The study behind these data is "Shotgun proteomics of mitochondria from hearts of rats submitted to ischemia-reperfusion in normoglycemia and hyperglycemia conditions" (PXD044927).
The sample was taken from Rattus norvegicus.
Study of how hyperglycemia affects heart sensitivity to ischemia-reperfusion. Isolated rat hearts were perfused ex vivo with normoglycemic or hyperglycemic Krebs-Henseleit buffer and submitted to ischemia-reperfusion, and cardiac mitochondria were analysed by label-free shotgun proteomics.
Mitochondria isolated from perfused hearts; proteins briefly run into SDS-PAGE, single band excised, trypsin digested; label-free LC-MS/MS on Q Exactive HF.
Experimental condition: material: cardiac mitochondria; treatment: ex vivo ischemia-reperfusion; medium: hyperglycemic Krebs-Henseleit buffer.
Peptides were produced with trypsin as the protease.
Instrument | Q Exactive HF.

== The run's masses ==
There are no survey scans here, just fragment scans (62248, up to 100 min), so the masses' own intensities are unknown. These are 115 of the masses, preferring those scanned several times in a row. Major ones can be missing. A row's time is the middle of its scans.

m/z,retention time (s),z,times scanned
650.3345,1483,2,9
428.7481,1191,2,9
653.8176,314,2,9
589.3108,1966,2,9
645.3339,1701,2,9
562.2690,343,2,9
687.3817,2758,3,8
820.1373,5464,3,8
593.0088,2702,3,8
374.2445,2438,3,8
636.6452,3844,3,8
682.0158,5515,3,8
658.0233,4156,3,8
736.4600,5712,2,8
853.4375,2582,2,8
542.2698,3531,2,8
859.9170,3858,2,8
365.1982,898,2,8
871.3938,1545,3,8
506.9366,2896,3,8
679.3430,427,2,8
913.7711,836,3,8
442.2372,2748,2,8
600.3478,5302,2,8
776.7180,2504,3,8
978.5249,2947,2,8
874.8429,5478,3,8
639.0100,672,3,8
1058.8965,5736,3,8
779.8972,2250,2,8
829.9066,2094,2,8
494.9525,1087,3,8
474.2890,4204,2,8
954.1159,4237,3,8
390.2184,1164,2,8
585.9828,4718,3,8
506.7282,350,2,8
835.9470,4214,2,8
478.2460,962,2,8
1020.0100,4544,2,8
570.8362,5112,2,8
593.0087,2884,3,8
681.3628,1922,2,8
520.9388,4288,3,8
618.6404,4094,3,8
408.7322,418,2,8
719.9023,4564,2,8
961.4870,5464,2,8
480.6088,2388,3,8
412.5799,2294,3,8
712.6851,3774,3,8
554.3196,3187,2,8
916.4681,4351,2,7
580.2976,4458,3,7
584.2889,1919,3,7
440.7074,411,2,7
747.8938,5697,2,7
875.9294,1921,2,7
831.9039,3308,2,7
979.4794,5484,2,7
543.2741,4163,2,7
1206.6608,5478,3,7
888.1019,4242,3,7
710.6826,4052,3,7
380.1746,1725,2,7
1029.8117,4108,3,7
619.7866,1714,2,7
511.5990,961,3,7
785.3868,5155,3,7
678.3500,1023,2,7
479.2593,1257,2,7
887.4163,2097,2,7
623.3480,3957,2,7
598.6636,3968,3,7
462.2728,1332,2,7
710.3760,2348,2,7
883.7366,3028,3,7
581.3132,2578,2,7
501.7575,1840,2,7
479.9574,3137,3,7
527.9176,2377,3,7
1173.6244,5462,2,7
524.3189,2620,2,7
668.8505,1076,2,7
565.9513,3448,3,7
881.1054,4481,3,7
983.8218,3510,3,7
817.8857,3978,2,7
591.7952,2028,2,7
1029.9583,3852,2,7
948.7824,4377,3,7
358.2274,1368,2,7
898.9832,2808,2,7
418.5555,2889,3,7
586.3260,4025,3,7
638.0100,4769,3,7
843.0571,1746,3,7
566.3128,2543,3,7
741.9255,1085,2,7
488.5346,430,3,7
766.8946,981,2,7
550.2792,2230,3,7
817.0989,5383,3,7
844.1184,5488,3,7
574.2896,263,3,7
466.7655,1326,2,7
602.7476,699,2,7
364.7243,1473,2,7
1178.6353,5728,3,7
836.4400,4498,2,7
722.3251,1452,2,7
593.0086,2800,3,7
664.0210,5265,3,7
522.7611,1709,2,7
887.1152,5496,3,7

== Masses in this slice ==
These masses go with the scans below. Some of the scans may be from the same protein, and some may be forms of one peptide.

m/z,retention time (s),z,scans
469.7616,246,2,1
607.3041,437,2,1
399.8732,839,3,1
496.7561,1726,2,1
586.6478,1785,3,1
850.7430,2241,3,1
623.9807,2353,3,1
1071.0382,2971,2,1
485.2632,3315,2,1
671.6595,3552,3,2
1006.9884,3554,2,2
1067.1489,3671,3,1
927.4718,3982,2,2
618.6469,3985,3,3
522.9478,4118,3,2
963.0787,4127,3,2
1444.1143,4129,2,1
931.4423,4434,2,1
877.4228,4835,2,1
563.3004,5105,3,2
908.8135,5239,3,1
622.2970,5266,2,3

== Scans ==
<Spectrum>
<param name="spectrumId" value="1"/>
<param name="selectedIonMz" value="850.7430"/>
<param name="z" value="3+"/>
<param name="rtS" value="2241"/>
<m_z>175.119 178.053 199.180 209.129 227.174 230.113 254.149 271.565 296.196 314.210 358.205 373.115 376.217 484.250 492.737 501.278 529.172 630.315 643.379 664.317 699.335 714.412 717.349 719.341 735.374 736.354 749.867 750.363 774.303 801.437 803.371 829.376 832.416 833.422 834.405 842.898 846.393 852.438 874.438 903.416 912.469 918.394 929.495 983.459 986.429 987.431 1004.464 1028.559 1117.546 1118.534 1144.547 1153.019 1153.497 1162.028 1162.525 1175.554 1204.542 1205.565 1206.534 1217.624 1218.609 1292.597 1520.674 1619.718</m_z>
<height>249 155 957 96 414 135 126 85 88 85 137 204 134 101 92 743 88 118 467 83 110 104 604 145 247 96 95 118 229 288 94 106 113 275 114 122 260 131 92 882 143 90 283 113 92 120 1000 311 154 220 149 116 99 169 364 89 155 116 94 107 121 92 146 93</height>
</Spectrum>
Proposed peptide: no peptide assigned

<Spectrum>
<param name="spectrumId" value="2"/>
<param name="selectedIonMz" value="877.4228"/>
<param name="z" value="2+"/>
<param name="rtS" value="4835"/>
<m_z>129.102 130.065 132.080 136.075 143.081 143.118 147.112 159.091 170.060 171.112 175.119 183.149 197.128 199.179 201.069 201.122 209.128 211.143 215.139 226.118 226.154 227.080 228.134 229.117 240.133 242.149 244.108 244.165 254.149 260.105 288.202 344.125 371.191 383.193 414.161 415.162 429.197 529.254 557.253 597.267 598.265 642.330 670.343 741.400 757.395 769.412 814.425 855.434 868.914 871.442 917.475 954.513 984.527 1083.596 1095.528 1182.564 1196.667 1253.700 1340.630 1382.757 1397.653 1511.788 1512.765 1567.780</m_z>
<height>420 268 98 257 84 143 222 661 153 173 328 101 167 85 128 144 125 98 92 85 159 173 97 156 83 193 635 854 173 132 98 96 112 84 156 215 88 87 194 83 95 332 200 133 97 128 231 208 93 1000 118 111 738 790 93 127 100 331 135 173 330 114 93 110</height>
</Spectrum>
Proposed peptide: WGLGGTC(+125.05)VNVGC(+125.05)IPK [0.99]
Fragment annotation: y1-H2O (129.10), y1 (147.11), imm W (159.09), y2-H2O (226.15), int(GLG) (228.13), b2 (244.11), y2 (244.17), y5 (642.33), y6 (741.40), y7 (855.43), p-NH3^2+ (868.91), y8 (954.51), y9 (1182.56), y11 (1340.63), y12 (1397.65), y14 (1567.78)

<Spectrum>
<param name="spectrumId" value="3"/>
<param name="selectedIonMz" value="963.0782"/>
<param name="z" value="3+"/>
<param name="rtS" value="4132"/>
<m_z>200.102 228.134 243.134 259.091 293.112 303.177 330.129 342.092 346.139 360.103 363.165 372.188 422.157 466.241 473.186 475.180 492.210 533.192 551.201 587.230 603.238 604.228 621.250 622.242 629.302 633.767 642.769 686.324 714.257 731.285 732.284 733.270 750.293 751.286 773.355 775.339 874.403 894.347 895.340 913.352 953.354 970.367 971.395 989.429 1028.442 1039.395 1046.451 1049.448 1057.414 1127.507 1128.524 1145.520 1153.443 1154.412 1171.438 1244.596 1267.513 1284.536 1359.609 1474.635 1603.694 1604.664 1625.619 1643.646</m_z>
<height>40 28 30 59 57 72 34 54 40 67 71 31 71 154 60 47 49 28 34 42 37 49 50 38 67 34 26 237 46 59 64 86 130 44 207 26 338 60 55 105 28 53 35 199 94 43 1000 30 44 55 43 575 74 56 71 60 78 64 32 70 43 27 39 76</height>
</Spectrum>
Proposed peptide: QAYEEEYGSNLEDDVVGDTSGYYQR [0.99]
Fragment annotation: b2 (200.10), int(NL) (228.13), int(LE) (243.13), int(EE) (259.09), int(YE) (293.11), y2 (303.18), int(DDV) (330.13), int(EDD-H2O) (342.09), b3-NH3 (346.14), int(EDD) (360.10), b3 (363.17), int(GSNL) (372.19), int(YEE) (422.16), y3 (466.24), int(LEDD) (473.19), b4-NH3 (475.18), b4 (492.21), int(YEEE) (551.20), b5-H2O (603.24), b5-NH3 (604.23), b5 (621.25), y4 (629.30), y5 (686.32), b6-H2O (732.28), b6-NH3 (733.27), b6 (750.29), y6 (773.36), y7 (874.40), b7-H2O (895.34), b7 (913.35), b8-NH3 (953.35), b8 (970.37), y8 (989.43), y9-H2O (1028.44), b9-H2O (1039.40), y9 (1046.45), b9 (1057.41), y10-H2O (1127.51), y10 (1145.52), b10-H2O (1153.44), b10-NH3 (1154.41), y11 (1244.60), b11-NH3 (1267.51), b11 (1284.54), y12 (1359.61), y13 (1474.64), y14 (1603.69), b14-H2O (1625.62), b14 (1643.65)

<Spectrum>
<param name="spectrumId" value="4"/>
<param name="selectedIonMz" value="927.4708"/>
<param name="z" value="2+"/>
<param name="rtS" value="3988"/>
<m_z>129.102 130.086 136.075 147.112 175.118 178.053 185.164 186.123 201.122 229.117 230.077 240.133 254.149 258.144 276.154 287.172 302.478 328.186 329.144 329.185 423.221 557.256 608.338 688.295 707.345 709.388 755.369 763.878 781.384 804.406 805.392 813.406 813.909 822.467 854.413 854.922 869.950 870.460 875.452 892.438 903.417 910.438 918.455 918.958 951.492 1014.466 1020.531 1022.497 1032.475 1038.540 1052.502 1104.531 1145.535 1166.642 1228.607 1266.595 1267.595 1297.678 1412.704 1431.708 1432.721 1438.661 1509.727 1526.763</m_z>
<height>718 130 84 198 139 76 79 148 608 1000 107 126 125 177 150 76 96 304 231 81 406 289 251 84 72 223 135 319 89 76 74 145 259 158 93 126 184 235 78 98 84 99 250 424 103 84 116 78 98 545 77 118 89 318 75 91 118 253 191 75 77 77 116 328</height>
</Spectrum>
Proposed peptide: DLVNDMKSELTGKFEK [0.99]
Fragment annotation: y1-H2O (129.10), y1-NH3 (130.09), y1 (147.11), int(GK) (186.12), a2 (201.12), b2 (229.12), int(ND) (230.08), y2-H2O (258.14), y2 (276.15), int(TGK) (287.17), b3 (328.19), int(VND) (329.14), y3 (423.22), b5 (557.26), y5 (608.34), b6 (688.30), b13-H2O^2+ (707.35), y6 (709.39), y13-NH3^2+ (755.37), y13^2+ (763.88), b14-NH3^2+ (781.38), y14-H2O^2+ (804.41), y14^2+ (813.41), y14^2+ iso1 (813.91), y7 (822.47), b15^2+ (854.41), b15^2+ iso1 (854.92), y15^2+ (869.95), b8 (903.42), p-H2O^2+ (918.46), p-NH3^2+ (918.96), b9-H2O (1014.47), y9-H2O (1020.53), b9 (1032.48), y9 (1038.54), b10 (1145.54), y10 (1166.64), y11 (1297.68), y12 (1412.70), b13 (1431.71), b13 iso1 (1432.72), y13-NH3 (1509.73), y13 (1526.76)

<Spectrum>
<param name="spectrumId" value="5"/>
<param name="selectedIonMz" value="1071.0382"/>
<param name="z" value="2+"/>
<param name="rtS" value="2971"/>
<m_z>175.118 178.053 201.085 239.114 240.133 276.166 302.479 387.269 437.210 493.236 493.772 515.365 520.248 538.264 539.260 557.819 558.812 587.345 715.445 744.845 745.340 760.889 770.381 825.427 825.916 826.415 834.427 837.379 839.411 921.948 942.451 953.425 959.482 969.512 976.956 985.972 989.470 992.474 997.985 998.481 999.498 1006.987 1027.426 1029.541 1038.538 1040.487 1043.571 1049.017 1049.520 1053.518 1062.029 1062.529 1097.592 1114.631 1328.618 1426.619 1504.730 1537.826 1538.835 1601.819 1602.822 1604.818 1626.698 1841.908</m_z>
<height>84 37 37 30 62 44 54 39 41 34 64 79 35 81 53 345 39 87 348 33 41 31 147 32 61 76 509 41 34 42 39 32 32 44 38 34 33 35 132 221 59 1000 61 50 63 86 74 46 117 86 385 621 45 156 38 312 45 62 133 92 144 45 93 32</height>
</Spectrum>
Proposed peptide: GTVTDFSGFDGRADAEVLRK [0.90]
Fragment annotation: int(AE) (201.09), b3-H2O (240.13), y4 (515.37), y10^2+ (557.82), y6 (715.45), y14^2+ (760.89), y15-H2O^2+ (825.43), y15-NH3^2+ (825.92), y15-NH3^2+ iso1 (826.42), y15^2+ (834.43), b19-NH3^2+ (989.47), b19^2+ (997.99), b19^2+ iso1 (998.48), b10 (1027.43), p-H2O^2+ (1062.03), p-H2O^2+ iso1 (1062.53), y10 (1114.63), b14 (1426.62), b16 (1626.70)

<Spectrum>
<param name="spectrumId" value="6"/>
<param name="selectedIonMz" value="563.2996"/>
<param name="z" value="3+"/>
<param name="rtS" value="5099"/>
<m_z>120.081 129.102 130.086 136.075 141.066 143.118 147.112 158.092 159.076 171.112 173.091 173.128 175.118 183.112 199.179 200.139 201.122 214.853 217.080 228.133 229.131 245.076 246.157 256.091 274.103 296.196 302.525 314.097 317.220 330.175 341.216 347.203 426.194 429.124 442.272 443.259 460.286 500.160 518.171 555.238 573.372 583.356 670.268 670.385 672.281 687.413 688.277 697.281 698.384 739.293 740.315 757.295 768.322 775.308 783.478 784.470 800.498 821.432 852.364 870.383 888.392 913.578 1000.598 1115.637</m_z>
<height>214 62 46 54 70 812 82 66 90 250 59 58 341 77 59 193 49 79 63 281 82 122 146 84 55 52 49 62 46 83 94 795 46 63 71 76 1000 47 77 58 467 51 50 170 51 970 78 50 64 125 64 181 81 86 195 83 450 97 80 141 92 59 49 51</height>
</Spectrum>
Proposed peptide: GLGTDEDSILNLLTAR [0.99]
Fragment annotation: int(GT-H2O) (141.07), a2 (143.12), y1-NH3 (158.09), int(GT) (159.08), b2 (171.11), int(TA) (173.09), int(SI-CO) (173.13), y1 (175.12), int(SI-H2O) (183.11), a3 (200.14), int(SI) (201.12), int(TD) (217.08), b3 (228.13), y2-NH3 (229.13), int(DE) (245.08), y2 (246.16), int(GTD-H2O) (256.09), int(GTD) (274.10), y3-NH3 (330.18), int(ILN) (341.22), y3 (347.20), b5-H2O (426.19), y4-H2O (442.27), y4-NH3 (443.26), y4 (460.29), b6-H2O (555.24), y5 (573.37), b7-H2O (670.27), y6-NH3 (670.39), y6 (687.41), b7 (688.28), b8-H2O (757.30), b8 (775.31), y7 (800.50), b9-H2O (870.38), b9 (888.39), y8 (913.58), y10 (1115.64)

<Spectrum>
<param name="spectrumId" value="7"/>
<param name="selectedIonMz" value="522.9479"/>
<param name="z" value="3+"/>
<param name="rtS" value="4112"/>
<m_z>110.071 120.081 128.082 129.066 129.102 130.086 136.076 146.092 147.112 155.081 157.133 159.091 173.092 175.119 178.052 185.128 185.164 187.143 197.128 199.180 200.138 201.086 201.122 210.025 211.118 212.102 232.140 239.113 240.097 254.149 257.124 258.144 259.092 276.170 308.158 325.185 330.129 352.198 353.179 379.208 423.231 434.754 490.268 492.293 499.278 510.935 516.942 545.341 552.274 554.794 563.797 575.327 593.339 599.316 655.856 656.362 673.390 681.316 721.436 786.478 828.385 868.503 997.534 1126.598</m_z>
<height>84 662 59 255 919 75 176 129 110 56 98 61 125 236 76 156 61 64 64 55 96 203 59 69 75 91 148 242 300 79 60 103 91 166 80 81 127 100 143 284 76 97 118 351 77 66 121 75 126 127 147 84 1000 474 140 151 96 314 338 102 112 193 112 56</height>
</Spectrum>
Proposed peptide: QQIAEEFKTLFGR [0.99]
Fragment annotation: imm F (120.08), int(IA-CO) (157.13), int(AE-CO) (173.09), y1 (175.12), int(IA) (185.13), int(AE) (201.09), y2 (232.14), b2-H2O (239.11), b2-NH3 (240.10), b2 (257.12), int(EE) (259.09), int(FK) (276.17), int(AEE) (330.13), b3-H2O (352.20), b3-NH3 (353.18), y3 (379.21), b4-H2O (423.23), y7^2+ (434.75), y8-H2O^2+ (490.27), y4 (492.29), y8^2+ (499.28), p-H2O^3+ (516.94), b5-H2O (552.27), y9-H2O^2+ (554.79), y9^2+ (563.80), y5-H2O (575.33), y5 (593.34), y10^2+ (599.32), y11^2+ (655.86), y11^2+ iso1 (656.36), b6-H2O (681.32), y6 (721.44), b7-H2O (828.39), y7 (868.50), y8 (997.53), y9 (1126.60)

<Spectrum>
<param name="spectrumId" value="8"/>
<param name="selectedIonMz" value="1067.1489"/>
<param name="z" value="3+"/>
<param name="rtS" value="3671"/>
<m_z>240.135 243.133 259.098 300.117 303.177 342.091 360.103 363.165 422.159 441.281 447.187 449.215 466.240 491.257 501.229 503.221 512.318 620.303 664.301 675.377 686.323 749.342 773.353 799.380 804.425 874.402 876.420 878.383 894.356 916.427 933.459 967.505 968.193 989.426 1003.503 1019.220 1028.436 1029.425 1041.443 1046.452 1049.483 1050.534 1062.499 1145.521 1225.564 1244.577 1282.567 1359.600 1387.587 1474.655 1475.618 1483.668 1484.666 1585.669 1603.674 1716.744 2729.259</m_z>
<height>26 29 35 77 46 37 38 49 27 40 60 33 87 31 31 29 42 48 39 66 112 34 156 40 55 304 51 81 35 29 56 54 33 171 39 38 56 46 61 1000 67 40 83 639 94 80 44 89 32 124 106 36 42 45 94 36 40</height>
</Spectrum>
Compared with scan 3, this peptide measures about 312.21 Da heavier. Recurring here: that scan's y7, y8, y9, y10, y11, y12, y13 and y14. Shifted by that mass: that scan's b2 to 512.32 (b5 here), b3 to 675.38 (b6 here), b4 to 804.43 (b7 here), b5 to 933.46 (b8 here), b6 to 1062.50 (b9 here).
Proposed peptide: AIKQAYEEEYGSNLEDDVVGDTSGYYQR [0.99]
Fragment annotation: int(LE) (243.13), y2 (303.18), int(EDD-H2O) (342.09), int(EDD) (360.10), int(QAY) (363.17), b4 (441.28), y3-NH3 (449.22), y3 (466.24), int(KQAY) (491.26), b5 (512.32), b6 (675.38), y5 (686.32), y6 (773.35), b7 (804.43), y7 (874.40), b8-NH3 (916.43), b8 (933.46), y8 (989.43), y9-H2O (1028.44), y9-NH3 (1029.43), y9 (1046.45), b9 (1062.50), y10 (1145.52), b10 (1225.56), y11 (1244.58), y12 (1359.60), y13 (1474.66), b13 (1483.67), b13 iso1 (1484.67), y14-H2O (1585.67), y14 (1603.67), y15 (1716.74)

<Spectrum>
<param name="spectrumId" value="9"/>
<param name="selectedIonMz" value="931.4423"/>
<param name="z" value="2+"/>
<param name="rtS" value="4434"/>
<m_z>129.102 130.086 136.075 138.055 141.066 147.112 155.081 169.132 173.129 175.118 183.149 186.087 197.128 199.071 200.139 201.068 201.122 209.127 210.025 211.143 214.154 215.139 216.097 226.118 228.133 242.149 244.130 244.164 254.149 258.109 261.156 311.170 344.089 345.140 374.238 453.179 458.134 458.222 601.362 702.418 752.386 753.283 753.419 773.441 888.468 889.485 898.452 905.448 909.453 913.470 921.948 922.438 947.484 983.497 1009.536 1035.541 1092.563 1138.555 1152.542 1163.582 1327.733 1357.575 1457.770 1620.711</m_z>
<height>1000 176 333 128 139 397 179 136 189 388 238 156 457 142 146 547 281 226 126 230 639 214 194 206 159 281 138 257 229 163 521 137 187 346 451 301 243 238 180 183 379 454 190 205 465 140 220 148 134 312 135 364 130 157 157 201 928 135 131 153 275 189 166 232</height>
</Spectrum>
Proposed peptide: QLC(+125.05)DNAGFDATNILNK [0.99]
Fragment annotation: y1-H2O (129.10), y1-NH3 (130.09), y1 (147.11), a2 (214.15), b2 (242.15), y2-NH3 (244.13), y2 (261.16), y3 (374.24), b3-NH3 (453.18), int(C(+125.05)DN) (458.13), y5 (601.36), y6 (702.42), b6-NH3 (753.28), y7 (773.44), y8 (888.47), p-H2O^2+ (922.44), y9 (1035.54), y10 (1092.56), y14 (1620.71)

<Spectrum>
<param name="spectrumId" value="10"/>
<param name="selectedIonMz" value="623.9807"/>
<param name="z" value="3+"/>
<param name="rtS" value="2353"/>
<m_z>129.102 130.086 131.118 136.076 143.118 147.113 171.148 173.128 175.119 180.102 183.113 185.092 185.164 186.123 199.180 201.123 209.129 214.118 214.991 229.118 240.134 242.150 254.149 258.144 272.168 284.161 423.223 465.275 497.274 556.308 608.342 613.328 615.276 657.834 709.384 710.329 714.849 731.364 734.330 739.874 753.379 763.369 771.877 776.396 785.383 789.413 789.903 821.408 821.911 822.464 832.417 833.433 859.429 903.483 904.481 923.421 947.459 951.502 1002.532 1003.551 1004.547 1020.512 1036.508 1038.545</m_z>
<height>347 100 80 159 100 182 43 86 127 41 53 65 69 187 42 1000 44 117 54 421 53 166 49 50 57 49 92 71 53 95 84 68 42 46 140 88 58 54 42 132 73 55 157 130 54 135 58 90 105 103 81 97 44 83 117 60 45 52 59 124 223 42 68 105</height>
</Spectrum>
Relative to scan 4, this peptide measures about 15.99 Da heavier. Shared peaks include that scan's b2, y1, y3, y5, y6, y7 and y9. Shifted by that mass, divided by the ion's charge: scan 4's y13^2+ to 771.88, y14^2+ to 821.41.
Proposed peptide: DLVNDM(+15.99)KSELTGKFEK [0.99]
Fragment annotation: y1-H2O (129.10), y1-NH3 (130.09), y1 (147.11), a2 (201.12), b2 (229.12), y2-H2O (258.14), y3 (423.22), y5 (608.34), y6 (709.38), y12^2+ (714.85), y13-CH4SO^2+ (739.87), y13-NH3^2+ (763.37), y13^2+ (771.88), y14-CH4SO^2+ (789.41), y14^2+ (821.41), y14^2+ iso1 (821.91), y7 (822.46), y8 (951.50), y9 (1038.55)

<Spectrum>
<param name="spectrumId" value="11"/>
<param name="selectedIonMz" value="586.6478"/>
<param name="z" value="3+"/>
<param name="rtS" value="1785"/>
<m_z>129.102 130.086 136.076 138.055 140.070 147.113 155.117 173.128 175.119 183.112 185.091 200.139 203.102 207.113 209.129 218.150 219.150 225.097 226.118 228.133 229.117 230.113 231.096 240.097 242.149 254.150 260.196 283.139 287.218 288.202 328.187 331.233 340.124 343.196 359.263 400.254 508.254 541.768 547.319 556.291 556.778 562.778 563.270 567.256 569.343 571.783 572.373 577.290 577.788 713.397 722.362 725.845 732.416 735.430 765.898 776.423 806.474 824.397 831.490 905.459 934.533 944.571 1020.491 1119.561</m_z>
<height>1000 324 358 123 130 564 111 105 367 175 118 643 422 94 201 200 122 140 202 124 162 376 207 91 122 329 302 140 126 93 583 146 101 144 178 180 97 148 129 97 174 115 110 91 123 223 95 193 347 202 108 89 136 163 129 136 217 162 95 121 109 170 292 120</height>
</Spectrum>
Proposed peptide: NLSHDEKQAYIQLAK [0.90]
Fragment annotation: y1-H2O (129.10), y1-NH3 (130.09), imm Y (136.08), y1 (147.11), a2 (200.14), y2 (218.15), b2 (228.13), y3 (331.23), int(SHD) (340.12), b5 (567.26), y5 (572.37), y6 (735.43), y13^2+ (765.90), y7 (806.47), b7 (824.40), y8 (934.53)

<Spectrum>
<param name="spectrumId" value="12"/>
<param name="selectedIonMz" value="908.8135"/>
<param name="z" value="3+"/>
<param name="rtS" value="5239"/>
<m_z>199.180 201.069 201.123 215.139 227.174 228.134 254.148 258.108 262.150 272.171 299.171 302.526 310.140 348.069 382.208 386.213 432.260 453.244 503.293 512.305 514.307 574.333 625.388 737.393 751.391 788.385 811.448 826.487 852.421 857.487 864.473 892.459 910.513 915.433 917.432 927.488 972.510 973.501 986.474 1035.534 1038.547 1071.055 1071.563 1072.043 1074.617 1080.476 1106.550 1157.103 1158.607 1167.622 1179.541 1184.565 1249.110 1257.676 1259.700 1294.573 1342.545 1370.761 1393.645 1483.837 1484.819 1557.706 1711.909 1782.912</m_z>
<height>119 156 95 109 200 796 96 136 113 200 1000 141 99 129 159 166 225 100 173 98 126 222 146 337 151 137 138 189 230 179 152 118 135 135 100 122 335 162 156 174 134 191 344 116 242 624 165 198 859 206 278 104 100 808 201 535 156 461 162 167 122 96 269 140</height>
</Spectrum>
Proposed peptide: INALTAASEAAC(+125.05)LIVSVDETIKNPR [0.99]
Fragment annotation: int(LI-CO) (199.18), int(LT) (215.14), int(LI) (227.17), b2 (228.13), y2 (272.17), b3 (299.17), y3 (386.21), y4 (514.31), y7 (857.49), y16^2+ (927.49), y8 (972.51), y18^2+ (1035.53), y19^2+ (1071.06), y9 (1071.56), y20^2+ (1106.55), y21^2+ (1157.10), y10 (1158.61), y11 (1257.68), y12 (1370.76), y13 (1483.84), y14 (1711.91), y15 (1782.91)

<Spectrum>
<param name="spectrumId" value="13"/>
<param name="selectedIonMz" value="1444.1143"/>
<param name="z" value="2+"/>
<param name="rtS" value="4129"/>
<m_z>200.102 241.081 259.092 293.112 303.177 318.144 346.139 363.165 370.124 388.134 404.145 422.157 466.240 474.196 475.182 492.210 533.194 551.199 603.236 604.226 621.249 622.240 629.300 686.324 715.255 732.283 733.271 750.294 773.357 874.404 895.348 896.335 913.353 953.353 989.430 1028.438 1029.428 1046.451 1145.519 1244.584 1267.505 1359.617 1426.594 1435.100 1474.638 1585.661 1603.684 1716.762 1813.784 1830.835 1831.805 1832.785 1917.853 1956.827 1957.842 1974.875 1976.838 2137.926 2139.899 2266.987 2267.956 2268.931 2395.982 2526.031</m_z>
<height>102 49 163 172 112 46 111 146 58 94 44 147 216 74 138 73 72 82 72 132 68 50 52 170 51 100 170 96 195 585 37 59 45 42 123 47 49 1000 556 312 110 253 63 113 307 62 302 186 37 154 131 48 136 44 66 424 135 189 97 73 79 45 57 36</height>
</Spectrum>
The same neutral mass as scan 3, in a different charge state and at about the same time. The peaks in common include that scan's y7, y8, y9, y10, y11, y12, y13 and y14.
Proposed peptide: QAYEEEYGSNLEDDVVGDTSGYYQR [0.99]
Fragment annotation: b2 (200.10), int(EE-H2O) (241.08), int(EE) (259.09), int(YE) (293.11), y2 (303.18), b3-NH3 (346.14), b3 (363.17), int(EEE-H2O) (370.12), int(EEE) (388.13), int(YEE-H2O) (404.15), int(YEE) (422.16), y3 (466.24), b4-H2O (474.20), b4-NH3 (475.18), b4 (492.21), int(YEEE) (551.20), b5-H2O (603.24), b5-NH3 (604.23), b5 (621.25), y4 (629.30), y5 (686.32), b6-H2O (732.28), b6-NH3 (733.27), b6 (750.29), y6 (773.36), y7 (874.40), b7-H2O (895.35), b7-NH3 (896.34), b7 (913.35), b8-NH3 (953.35), y8 (989.43), y9-H2O (1028.44), y9-NH3 (1029.43), y9 (1046.45), y10 (1145.52), y11 (1244.58), b11-NH3 (1267.51), y12 (1359.62), p-H2O^2+ (1435.10), y13 (1474.64), y14-H2O (1585.66), y14 (1603.68), y15 (1716.76), y16-NH3 (1813.78), y17 (1917.85), y18-NH3 (1957.84), y18 (1974.88), y19 (2137.93), y20 (2266.99), y21 (2395.98)

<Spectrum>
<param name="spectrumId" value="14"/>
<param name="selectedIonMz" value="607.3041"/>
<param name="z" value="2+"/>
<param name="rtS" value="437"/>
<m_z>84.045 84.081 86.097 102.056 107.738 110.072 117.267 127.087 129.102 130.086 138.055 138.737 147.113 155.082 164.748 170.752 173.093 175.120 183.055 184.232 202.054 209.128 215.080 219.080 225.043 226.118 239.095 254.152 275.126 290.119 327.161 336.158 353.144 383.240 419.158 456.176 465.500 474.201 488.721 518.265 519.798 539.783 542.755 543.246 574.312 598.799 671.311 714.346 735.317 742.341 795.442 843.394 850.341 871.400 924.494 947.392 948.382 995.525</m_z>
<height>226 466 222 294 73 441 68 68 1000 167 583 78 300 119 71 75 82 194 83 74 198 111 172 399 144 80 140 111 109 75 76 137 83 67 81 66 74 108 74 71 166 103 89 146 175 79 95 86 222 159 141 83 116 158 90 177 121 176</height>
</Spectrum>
Proposed peptide: AM(+15.99)AEAVQNHVK [0.99]
Fragment annotation: imm E-H2O (84.05), imm K-NH3 (84.08), imm E (102.06), imm H (110.07), y1-H2O (129.10), y1-NH3 (130.09), y1 (147.11), b2-CH4SO (155.08), b2 (219.08), b3-CH4SO (226.12), b3 (290.12), y3 (383.24), b4 (419.16), p-NH3^2+ (598.80), y7 (795.44), y8 (924.49), y9 (995.53)
Apparently also in the isolation window: QREEQAEPDGTEDADK/3 at m/z 606.60, with b5 (671.31), y7 (735.32), y8 (850.34), y9 (947.39)

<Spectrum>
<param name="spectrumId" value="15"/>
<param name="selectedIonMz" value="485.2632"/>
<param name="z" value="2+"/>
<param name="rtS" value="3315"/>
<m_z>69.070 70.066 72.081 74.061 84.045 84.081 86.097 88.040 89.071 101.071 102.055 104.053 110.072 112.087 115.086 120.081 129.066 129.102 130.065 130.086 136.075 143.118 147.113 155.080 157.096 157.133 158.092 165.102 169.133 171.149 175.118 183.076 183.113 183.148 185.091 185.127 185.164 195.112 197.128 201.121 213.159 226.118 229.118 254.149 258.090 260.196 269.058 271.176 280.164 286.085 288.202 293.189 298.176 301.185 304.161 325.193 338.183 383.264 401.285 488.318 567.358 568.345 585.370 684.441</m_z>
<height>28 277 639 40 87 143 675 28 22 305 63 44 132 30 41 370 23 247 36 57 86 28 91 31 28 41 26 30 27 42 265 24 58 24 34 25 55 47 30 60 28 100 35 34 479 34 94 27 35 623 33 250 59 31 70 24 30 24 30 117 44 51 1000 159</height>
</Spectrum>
Proposed peptide: GC(+125.05)VPSLIR [0.99]
Fragment annotation: imm P (70.07), imm V (72.08), imm L/I (86.10), imm R-NH3 (112.09), int(PS-CO) (157.10), y1-NH3 (158.09), int(VP-CO) (169.13), y1 (175.12), int(SL-H2O) (183.11), int(PS) (185.09), int(VP) (197.13), int(SL) (201.12), a2 (258.09), y2-NH3 (271.18), int(PSL-H2O) (280.16), b2 (286.09), y2 (288.20), y5^2+ (293.19), int(PSL) (298.18), y3 (401.29), y4 (488.32), y5-H2O (567.36), y5-NH3 (568.35), y5 (585.37), y6 (684.44)

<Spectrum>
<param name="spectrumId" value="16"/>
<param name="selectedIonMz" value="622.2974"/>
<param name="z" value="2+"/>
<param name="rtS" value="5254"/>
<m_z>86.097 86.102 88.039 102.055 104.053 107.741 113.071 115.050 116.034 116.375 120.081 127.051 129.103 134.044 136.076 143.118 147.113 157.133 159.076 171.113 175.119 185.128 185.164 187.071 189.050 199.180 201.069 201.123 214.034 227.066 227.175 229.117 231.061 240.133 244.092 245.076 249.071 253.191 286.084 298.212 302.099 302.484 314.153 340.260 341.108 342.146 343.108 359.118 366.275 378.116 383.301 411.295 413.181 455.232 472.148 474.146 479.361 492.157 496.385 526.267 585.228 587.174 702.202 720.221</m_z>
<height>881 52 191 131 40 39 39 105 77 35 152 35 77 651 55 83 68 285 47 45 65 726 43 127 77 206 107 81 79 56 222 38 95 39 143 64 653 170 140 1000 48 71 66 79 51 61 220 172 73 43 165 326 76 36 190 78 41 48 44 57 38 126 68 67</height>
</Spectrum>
Proposed peptide: ALLLLC(+125.05)GGEDD [0.99]
Fragment annotation: imm L/I (86.10), imm D (88.04), imm E (102.06), int(GG) (115.05), y1-H2O (116.03), y1 (134.04), a2 (157.13), int(GE-CO) (159.08), b2 (185.13), int(GE) (187.07), int(LL-CO) (199.18), int(ED-H2O) (227.07), int(LL) (227.18), y2-H2O (231.06), int(GGE) (244.09), int(ED) (245.08), y2 (249.07), int(C(+125.05)G) (286.08), b3 (298.21), int(GED) (302.10), int(LC(+125.05)-CO) (314.15), int(LLL) (340.26), int(LC(+125.05)) (342.15), int(C(+125.05)GG) (343.11), int(GGED) (359.12), y3 (378.12), a4 (383.30), b4 (411.30), int(LLC(+125.05)) (455.23), int(C(+125.05)GGE) (472.15), y5-H2O (474.15), y5 (492.16), y6-H2O (702.20)

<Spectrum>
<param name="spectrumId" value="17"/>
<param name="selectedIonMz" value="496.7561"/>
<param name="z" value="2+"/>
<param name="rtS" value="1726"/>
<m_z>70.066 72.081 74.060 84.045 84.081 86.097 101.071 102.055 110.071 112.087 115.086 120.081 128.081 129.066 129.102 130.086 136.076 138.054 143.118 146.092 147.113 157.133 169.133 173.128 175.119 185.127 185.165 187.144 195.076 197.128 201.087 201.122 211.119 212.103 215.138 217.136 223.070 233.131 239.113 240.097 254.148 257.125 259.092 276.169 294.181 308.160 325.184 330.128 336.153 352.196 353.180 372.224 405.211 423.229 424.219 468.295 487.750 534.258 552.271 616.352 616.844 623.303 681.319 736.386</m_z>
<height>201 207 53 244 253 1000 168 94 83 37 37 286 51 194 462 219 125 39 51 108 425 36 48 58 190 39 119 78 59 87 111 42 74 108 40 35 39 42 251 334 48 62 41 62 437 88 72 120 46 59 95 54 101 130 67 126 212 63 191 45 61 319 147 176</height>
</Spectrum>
Compared with scan 7, this peptide measures about 574.32 Da lighter. Recurring here: scan 7's b2. Moved by the same mass: that scan's y6 to 147.11 (y1 here), y7 to 294.18 (y2 here), y9 to 552.27 (y4 here).
Proposed peptide: QQIAEEFK [0.99]
Fragment annotation: imm E-H2O (84.05), imm K-NH3 (84.08), imm L/I (86.10), a1 (101.07), imm E (102.06), imm F (120.08), y1-H2O (129.10), y1-NH3 (130.09), y1 (147.11), int(IA-CO) (157.13), int(IA) (185.13), int(AE) (201.09), b2-H2O (239.11), b2-NH3 (240.10), b2 (257.13), int(EE) (259.09), y2-H2O (276.17), y2 (294.18), int(AEE) (330.13), b3-H2O (352.20), b3-NH3 (353.18), y3-H2O (405.21), b4-NH3 (424.22), p-H2O^2+ (487.75), y4-H2O (534.26), y4 (552.27), y5 (623.30), b6-H2O (681.32), y6 (736.39)

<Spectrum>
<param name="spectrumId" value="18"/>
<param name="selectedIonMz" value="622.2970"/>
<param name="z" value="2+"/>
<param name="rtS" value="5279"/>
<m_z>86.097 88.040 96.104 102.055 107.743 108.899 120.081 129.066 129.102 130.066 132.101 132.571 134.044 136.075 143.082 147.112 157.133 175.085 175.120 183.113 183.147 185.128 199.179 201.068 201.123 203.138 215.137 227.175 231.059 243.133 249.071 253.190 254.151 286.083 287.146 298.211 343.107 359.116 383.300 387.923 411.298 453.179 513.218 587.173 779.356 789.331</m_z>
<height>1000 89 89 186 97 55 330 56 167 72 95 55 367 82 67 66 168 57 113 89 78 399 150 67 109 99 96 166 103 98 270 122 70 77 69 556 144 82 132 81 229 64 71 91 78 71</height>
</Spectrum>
Same precursor as scan 16 and at about the same time. Recurring here: scan 16's b2, b3, b4, y1 and y2.
Proposed peptide: ALLLLC(+125.05)GGEDD [0.98]
Fragment annotation: imm L/I (86.10), imm D (88.04), imm E (102.06), y1 (134.04), a2 (157.13), b2 (185.13), int(LL-CO) (199.18), int(LL) (227.18), y2-H2O (231.06), y2 (249.07), int(C(+125.05)G) (286.08), b3 (298.21), int(C(+125.05)GG) (343.11), int(GGED) (359.12), a4 (383.30), b4 (411.30)

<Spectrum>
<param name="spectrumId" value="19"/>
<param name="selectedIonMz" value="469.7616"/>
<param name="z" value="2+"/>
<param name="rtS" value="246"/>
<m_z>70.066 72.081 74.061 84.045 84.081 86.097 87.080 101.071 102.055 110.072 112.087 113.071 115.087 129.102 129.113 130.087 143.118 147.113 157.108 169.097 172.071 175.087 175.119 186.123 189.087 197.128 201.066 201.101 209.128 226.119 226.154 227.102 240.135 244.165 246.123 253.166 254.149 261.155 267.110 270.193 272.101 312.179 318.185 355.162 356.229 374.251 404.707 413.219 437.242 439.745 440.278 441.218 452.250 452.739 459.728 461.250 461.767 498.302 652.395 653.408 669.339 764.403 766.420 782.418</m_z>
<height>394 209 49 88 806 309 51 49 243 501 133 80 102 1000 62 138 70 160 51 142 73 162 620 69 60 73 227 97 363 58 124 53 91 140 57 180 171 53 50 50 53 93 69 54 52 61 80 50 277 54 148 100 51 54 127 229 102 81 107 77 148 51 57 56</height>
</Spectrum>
Proposed peptide: LRVEHER [0.60]; or other [0.40]
Fragment annotation: imm V (72.08), imm E-H2O (84.05), imm L/I (86.10), imm E (102.06), imm H (110.07), imm R-NH3 (112.09), imm R (129.11), y1-H2O (157.11), y1 (175.12), b2-NH3 (253.17), b2 (270.19), b5^2+ (318.19), y6-NH3^2+ (404.71), y6^2+ (413.22), y3 (441.22), p-NH3^2+ (461.25), b4 (498.30), y5 (669.34), b6 (764.40)

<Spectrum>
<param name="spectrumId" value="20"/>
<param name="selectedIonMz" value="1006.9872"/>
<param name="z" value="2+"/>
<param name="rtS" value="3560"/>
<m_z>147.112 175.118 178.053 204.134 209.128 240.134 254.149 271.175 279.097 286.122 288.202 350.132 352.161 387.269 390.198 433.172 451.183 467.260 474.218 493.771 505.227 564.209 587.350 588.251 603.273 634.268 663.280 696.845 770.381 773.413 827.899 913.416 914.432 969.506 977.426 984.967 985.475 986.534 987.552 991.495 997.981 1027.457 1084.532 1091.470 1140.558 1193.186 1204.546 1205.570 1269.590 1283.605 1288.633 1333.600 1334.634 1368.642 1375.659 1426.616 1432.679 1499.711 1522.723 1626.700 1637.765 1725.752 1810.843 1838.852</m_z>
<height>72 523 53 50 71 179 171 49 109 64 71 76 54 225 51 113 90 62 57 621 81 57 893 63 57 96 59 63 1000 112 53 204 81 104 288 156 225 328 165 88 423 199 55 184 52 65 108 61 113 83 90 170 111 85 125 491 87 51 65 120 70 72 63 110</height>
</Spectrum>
Relative to scan 5, the neutral mass is about 128.10 Da lighter. Recurring here: that scan's b14 and b16. Shifted by that mass, divided by the ion's charge: scan 5's y4 to 387.27 (y3 here), y6 to 587.35 (y5 here), y10 to 986.53 (y9 here), y10^2+ to 493.77 (y9^2+ here), y14^2+ to 696.85 (y13^2+ here).
Proposed peptide: GTVTDFSGFDGRADAEVLR [0.99]
Fragment annotation: y1 (175.12), b3-H2O (240.13), y2-NH3 (271.18), y2 (288.20), y3 (387.27), b5 (474.22), y9^2+ (493.77), y5 (587.35), b6-H2O (603.27), y13^2+ (696.85), y14^2+ (770.38), y7 (773.41), y15^2+ (827.90), y9-NH3 (969.51), y9 (986.53), p-H2O^2+ (997.98), y10-NH3 (1084.53), y12-NH3 (1288.63), y13-NH3 (1375.66), b14 (1426.62), y14-NH3 (1522.72), b16 (1626.70), y15-NH3 (1637.77), b17 (1725.75), b18 (1838.85)
Apparently also in the isolation window: YDATMVEINPM(+15.99)VEDADGK/2 at m/z 1007.44, with y1 (147.11), y2 (204.13), b2 (279.10), b3 (350.13), y4 (390.20), b4 (451.18), y5 (505.23), y6 (634.27), y9 (977.43), y10 (1091.47), y11 (1204.55)

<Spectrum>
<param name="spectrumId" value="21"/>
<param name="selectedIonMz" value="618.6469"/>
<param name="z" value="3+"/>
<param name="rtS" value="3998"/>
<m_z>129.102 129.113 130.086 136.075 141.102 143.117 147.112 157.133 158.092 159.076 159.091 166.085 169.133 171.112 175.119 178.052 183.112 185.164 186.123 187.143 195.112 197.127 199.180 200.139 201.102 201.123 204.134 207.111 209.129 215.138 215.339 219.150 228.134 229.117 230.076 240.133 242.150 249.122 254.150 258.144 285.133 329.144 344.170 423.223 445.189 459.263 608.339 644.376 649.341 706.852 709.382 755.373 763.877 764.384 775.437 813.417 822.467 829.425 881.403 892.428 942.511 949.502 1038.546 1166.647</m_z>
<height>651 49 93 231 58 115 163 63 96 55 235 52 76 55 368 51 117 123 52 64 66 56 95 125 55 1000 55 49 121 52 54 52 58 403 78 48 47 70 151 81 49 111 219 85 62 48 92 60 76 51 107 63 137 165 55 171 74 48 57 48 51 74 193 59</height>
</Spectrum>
Same neutral mass as scan 4, in a different charge state and at about the same time. Shared peaks include that scan's y3, y5, y6, y7, y9, y10, y13^2+ and y14^2+.
Proposed peptide: DLVNDMKSELTGKFEK [0.99]
Fragment annotation: y1-H2O (129.10), y1-NH3 (130.09), y1 (147.11), a2 (201.12), b2 (229.12), y2-H2O (258.14), int(VND) (329.14), y3 (423.22), y5 (608.34), y11^2+ (649.34), y12^2+ (706.85), y6 (709.38), y13-NH3^2+ (755.37), y13^2+ (763.88), y13^2+ iso1 (764.38), y14^2+ (813.42), y7 (822.47), y9 (1038.55), y10 (1166.65)

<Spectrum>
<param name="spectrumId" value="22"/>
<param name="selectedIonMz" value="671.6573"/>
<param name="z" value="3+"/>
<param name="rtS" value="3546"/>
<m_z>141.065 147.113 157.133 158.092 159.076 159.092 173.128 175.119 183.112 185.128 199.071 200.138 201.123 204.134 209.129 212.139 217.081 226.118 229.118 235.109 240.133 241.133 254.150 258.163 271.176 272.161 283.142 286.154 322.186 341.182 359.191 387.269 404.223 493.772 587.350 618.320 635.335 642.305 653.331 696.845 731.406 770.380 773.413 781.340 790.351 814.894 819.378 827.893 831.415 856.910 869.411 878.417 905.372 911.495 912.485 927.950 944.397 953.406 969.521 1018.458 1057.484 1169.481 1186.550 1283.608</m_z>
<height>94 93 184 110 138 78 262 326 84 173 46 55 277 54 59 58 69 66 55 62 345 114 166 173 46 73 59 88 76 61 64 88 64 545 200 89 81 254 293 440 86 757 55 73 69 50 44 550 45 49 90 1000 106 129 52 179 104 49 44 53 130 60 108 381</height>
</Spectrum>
The same neutral mass as scan 20, in a different charge state and at about the same time. Recurring here: that scan's y1, y3, y5, y7, y9^2+, y13^2+, y14^2+ and y15^2+.
Proposed peptide: GTVTDFSGFDGRADAEVLR [0.90]
Fragment annotation: b2-H2O (141.07), y1-NH3 (158.09), b2 (159.08), int(TV-CO) (173.13), y1 (175.12), int(TV-H2O) (183.11), int(TD-H2O) (199.07), int(TV) (201.12), int(TD) (217.08), int(EV) (229.12), int(FS) (235.11), b3-H2O (240.13), y2-NH3 (271.18), b4-H2O (341.18), b4 (359.19), y3 (387.27), y9^2+ (493.77), y5 (587.35), y12^2+ (653.33), y13^2+ (696.85), y14^2+ (770.38), y7 (773.41), y15-NH3^2+ (819.38), y15^2+ (827.89), y16-H2O^2+ (869.41), y16^2+ (878.42), y8-NH3 (912.49), y17^2+ (927.95)

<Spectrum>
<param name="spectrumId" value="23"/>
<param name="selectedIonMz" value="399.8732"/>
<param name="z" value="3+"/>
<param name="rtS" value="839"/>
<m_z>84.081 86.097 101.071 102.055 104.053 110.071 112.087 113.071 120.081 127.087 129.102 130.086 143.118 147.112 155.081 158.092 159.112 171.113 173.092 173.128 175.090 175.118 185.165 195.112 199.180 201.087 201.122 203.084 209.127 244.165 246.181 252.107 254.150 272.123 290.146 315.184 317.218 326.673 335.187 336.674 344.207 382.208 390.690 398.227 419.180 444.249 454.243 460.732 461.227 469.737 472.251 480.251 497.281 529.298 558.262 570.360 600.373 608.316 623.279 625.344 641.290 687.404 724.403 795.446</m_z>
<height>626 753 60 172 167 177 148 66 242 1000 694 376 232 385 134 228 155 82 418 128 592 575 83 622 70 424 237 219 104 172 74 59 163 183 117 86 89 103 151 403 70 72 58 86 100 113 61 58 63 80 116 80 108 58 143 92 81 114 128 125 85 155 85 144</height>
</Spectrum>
Compared with scan 14, the neutral mass is about 16.00 Da lighter. The peaks in common include that scan's y1 and y7. Moved by the same mass: scan 14's b2 to 203.08.
Proposed peptide: AMAEAVQNHVK [0.99]
Fragment annotation: imm K-NH3 (84.08), imm Q (101.07), imm E (102.06), imm M (104.05), imm H (110.07), y1-H2O (129.10), y1-NH3 (130.09), y1 (147.11), a2 (175.09), b2 (203.08), y2 (246.18), int(AEA) (272.12), y7^2+ (398.23), y4-NH3 (480.25), y4 (497.28), y5-NH3 (608.32), y5 (625.34), y6 (724.40), y7 (795.45)

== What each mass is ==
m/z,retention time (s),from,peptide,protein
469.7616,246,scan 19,LRVEHER (uncertain),-
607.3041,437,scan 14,AM(+15.99)AEAVQNHVK,Txnrd2
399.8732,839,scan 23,AMAEAVQNHVK,Txnrd2
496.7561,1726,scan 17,QQIAEEFK,Anxa5
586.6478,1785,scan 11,NLSHDEKQAYIQLAK,Tfam
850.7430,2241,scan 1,unlabelled,-
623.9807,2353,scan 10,DLVNDM(+15.99)KSELTGKFEK,Anxa5
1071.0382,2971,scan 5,GTVTDFSGFDGRADAEVLRK,Anxa5
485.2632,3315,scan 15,GC(+125.05)VPSLIR,Txnrd2
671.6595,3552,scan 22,GTVTDFSGFDGRADAEVLR,Anxa5
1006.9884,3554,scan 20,GTVTDFSGFDGRADAEVLR,Anxa5
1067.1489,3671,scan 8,AIKQAYEEEYGSNLEDDVVGDTSGYYQR,Anxa5
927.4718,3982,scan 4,DLVNDMKSELTGKFEK,Anxa5
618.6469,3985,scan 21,DLVNDMKSELTGKFEK,Anxa5
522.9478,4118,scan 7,QQIAEEFKTLFGR,Anxa5
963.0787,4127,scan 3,QAYEEEYGSNLEDDVVGDTSGYYQR,Anxa5
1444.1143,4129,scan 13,QAYEEEYGSNLEDDVVGDTSGYYQR,Anxa5
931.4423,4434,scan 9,QLC(+125.05)DNAGFDATNILNK,Cct7
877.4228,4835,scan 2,WGLGGTC(+125.05)VNVGC(+125.05)IPK,Txnrd2 (or a close relative)
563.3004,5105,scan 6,GLGTDEDSILNLLTAR,Anxa5
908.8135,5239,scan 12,INALTAASEAAC(+125.05)LIVSVDETIKNPR,Cct7
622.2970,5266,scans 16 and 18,ALLLLC(+125.05)GGEDD,Anxa5

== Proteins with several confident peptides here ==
- Scans 2, 14, 15 and 23: 3 peptides of Thioredoxin reductase 2, mitochondrial (Txnrd2, Q9Z0J5). These scans cover residues 82-96, 129-139 and 280-287 of its 526 residues. 1 of the peptides could also come from a close relative.
- Scans 3, 4, 5, 6, 7, 8, 10, 13, 16, 17, 18, 20, 21 and 22: 9 peptides of Annexin A5 (Anxa5, P14668). These scans cover residues 5-24, 28-43, 49-77, 122-149 and 309-319 of its 319 residues.
- Scans 9 and 12: 2 peptides of T-complex protein 1 subunit eta (Cct7, A0A8I6AR12). These scans cover residues 448-463 and 500-524 of its 544 residues.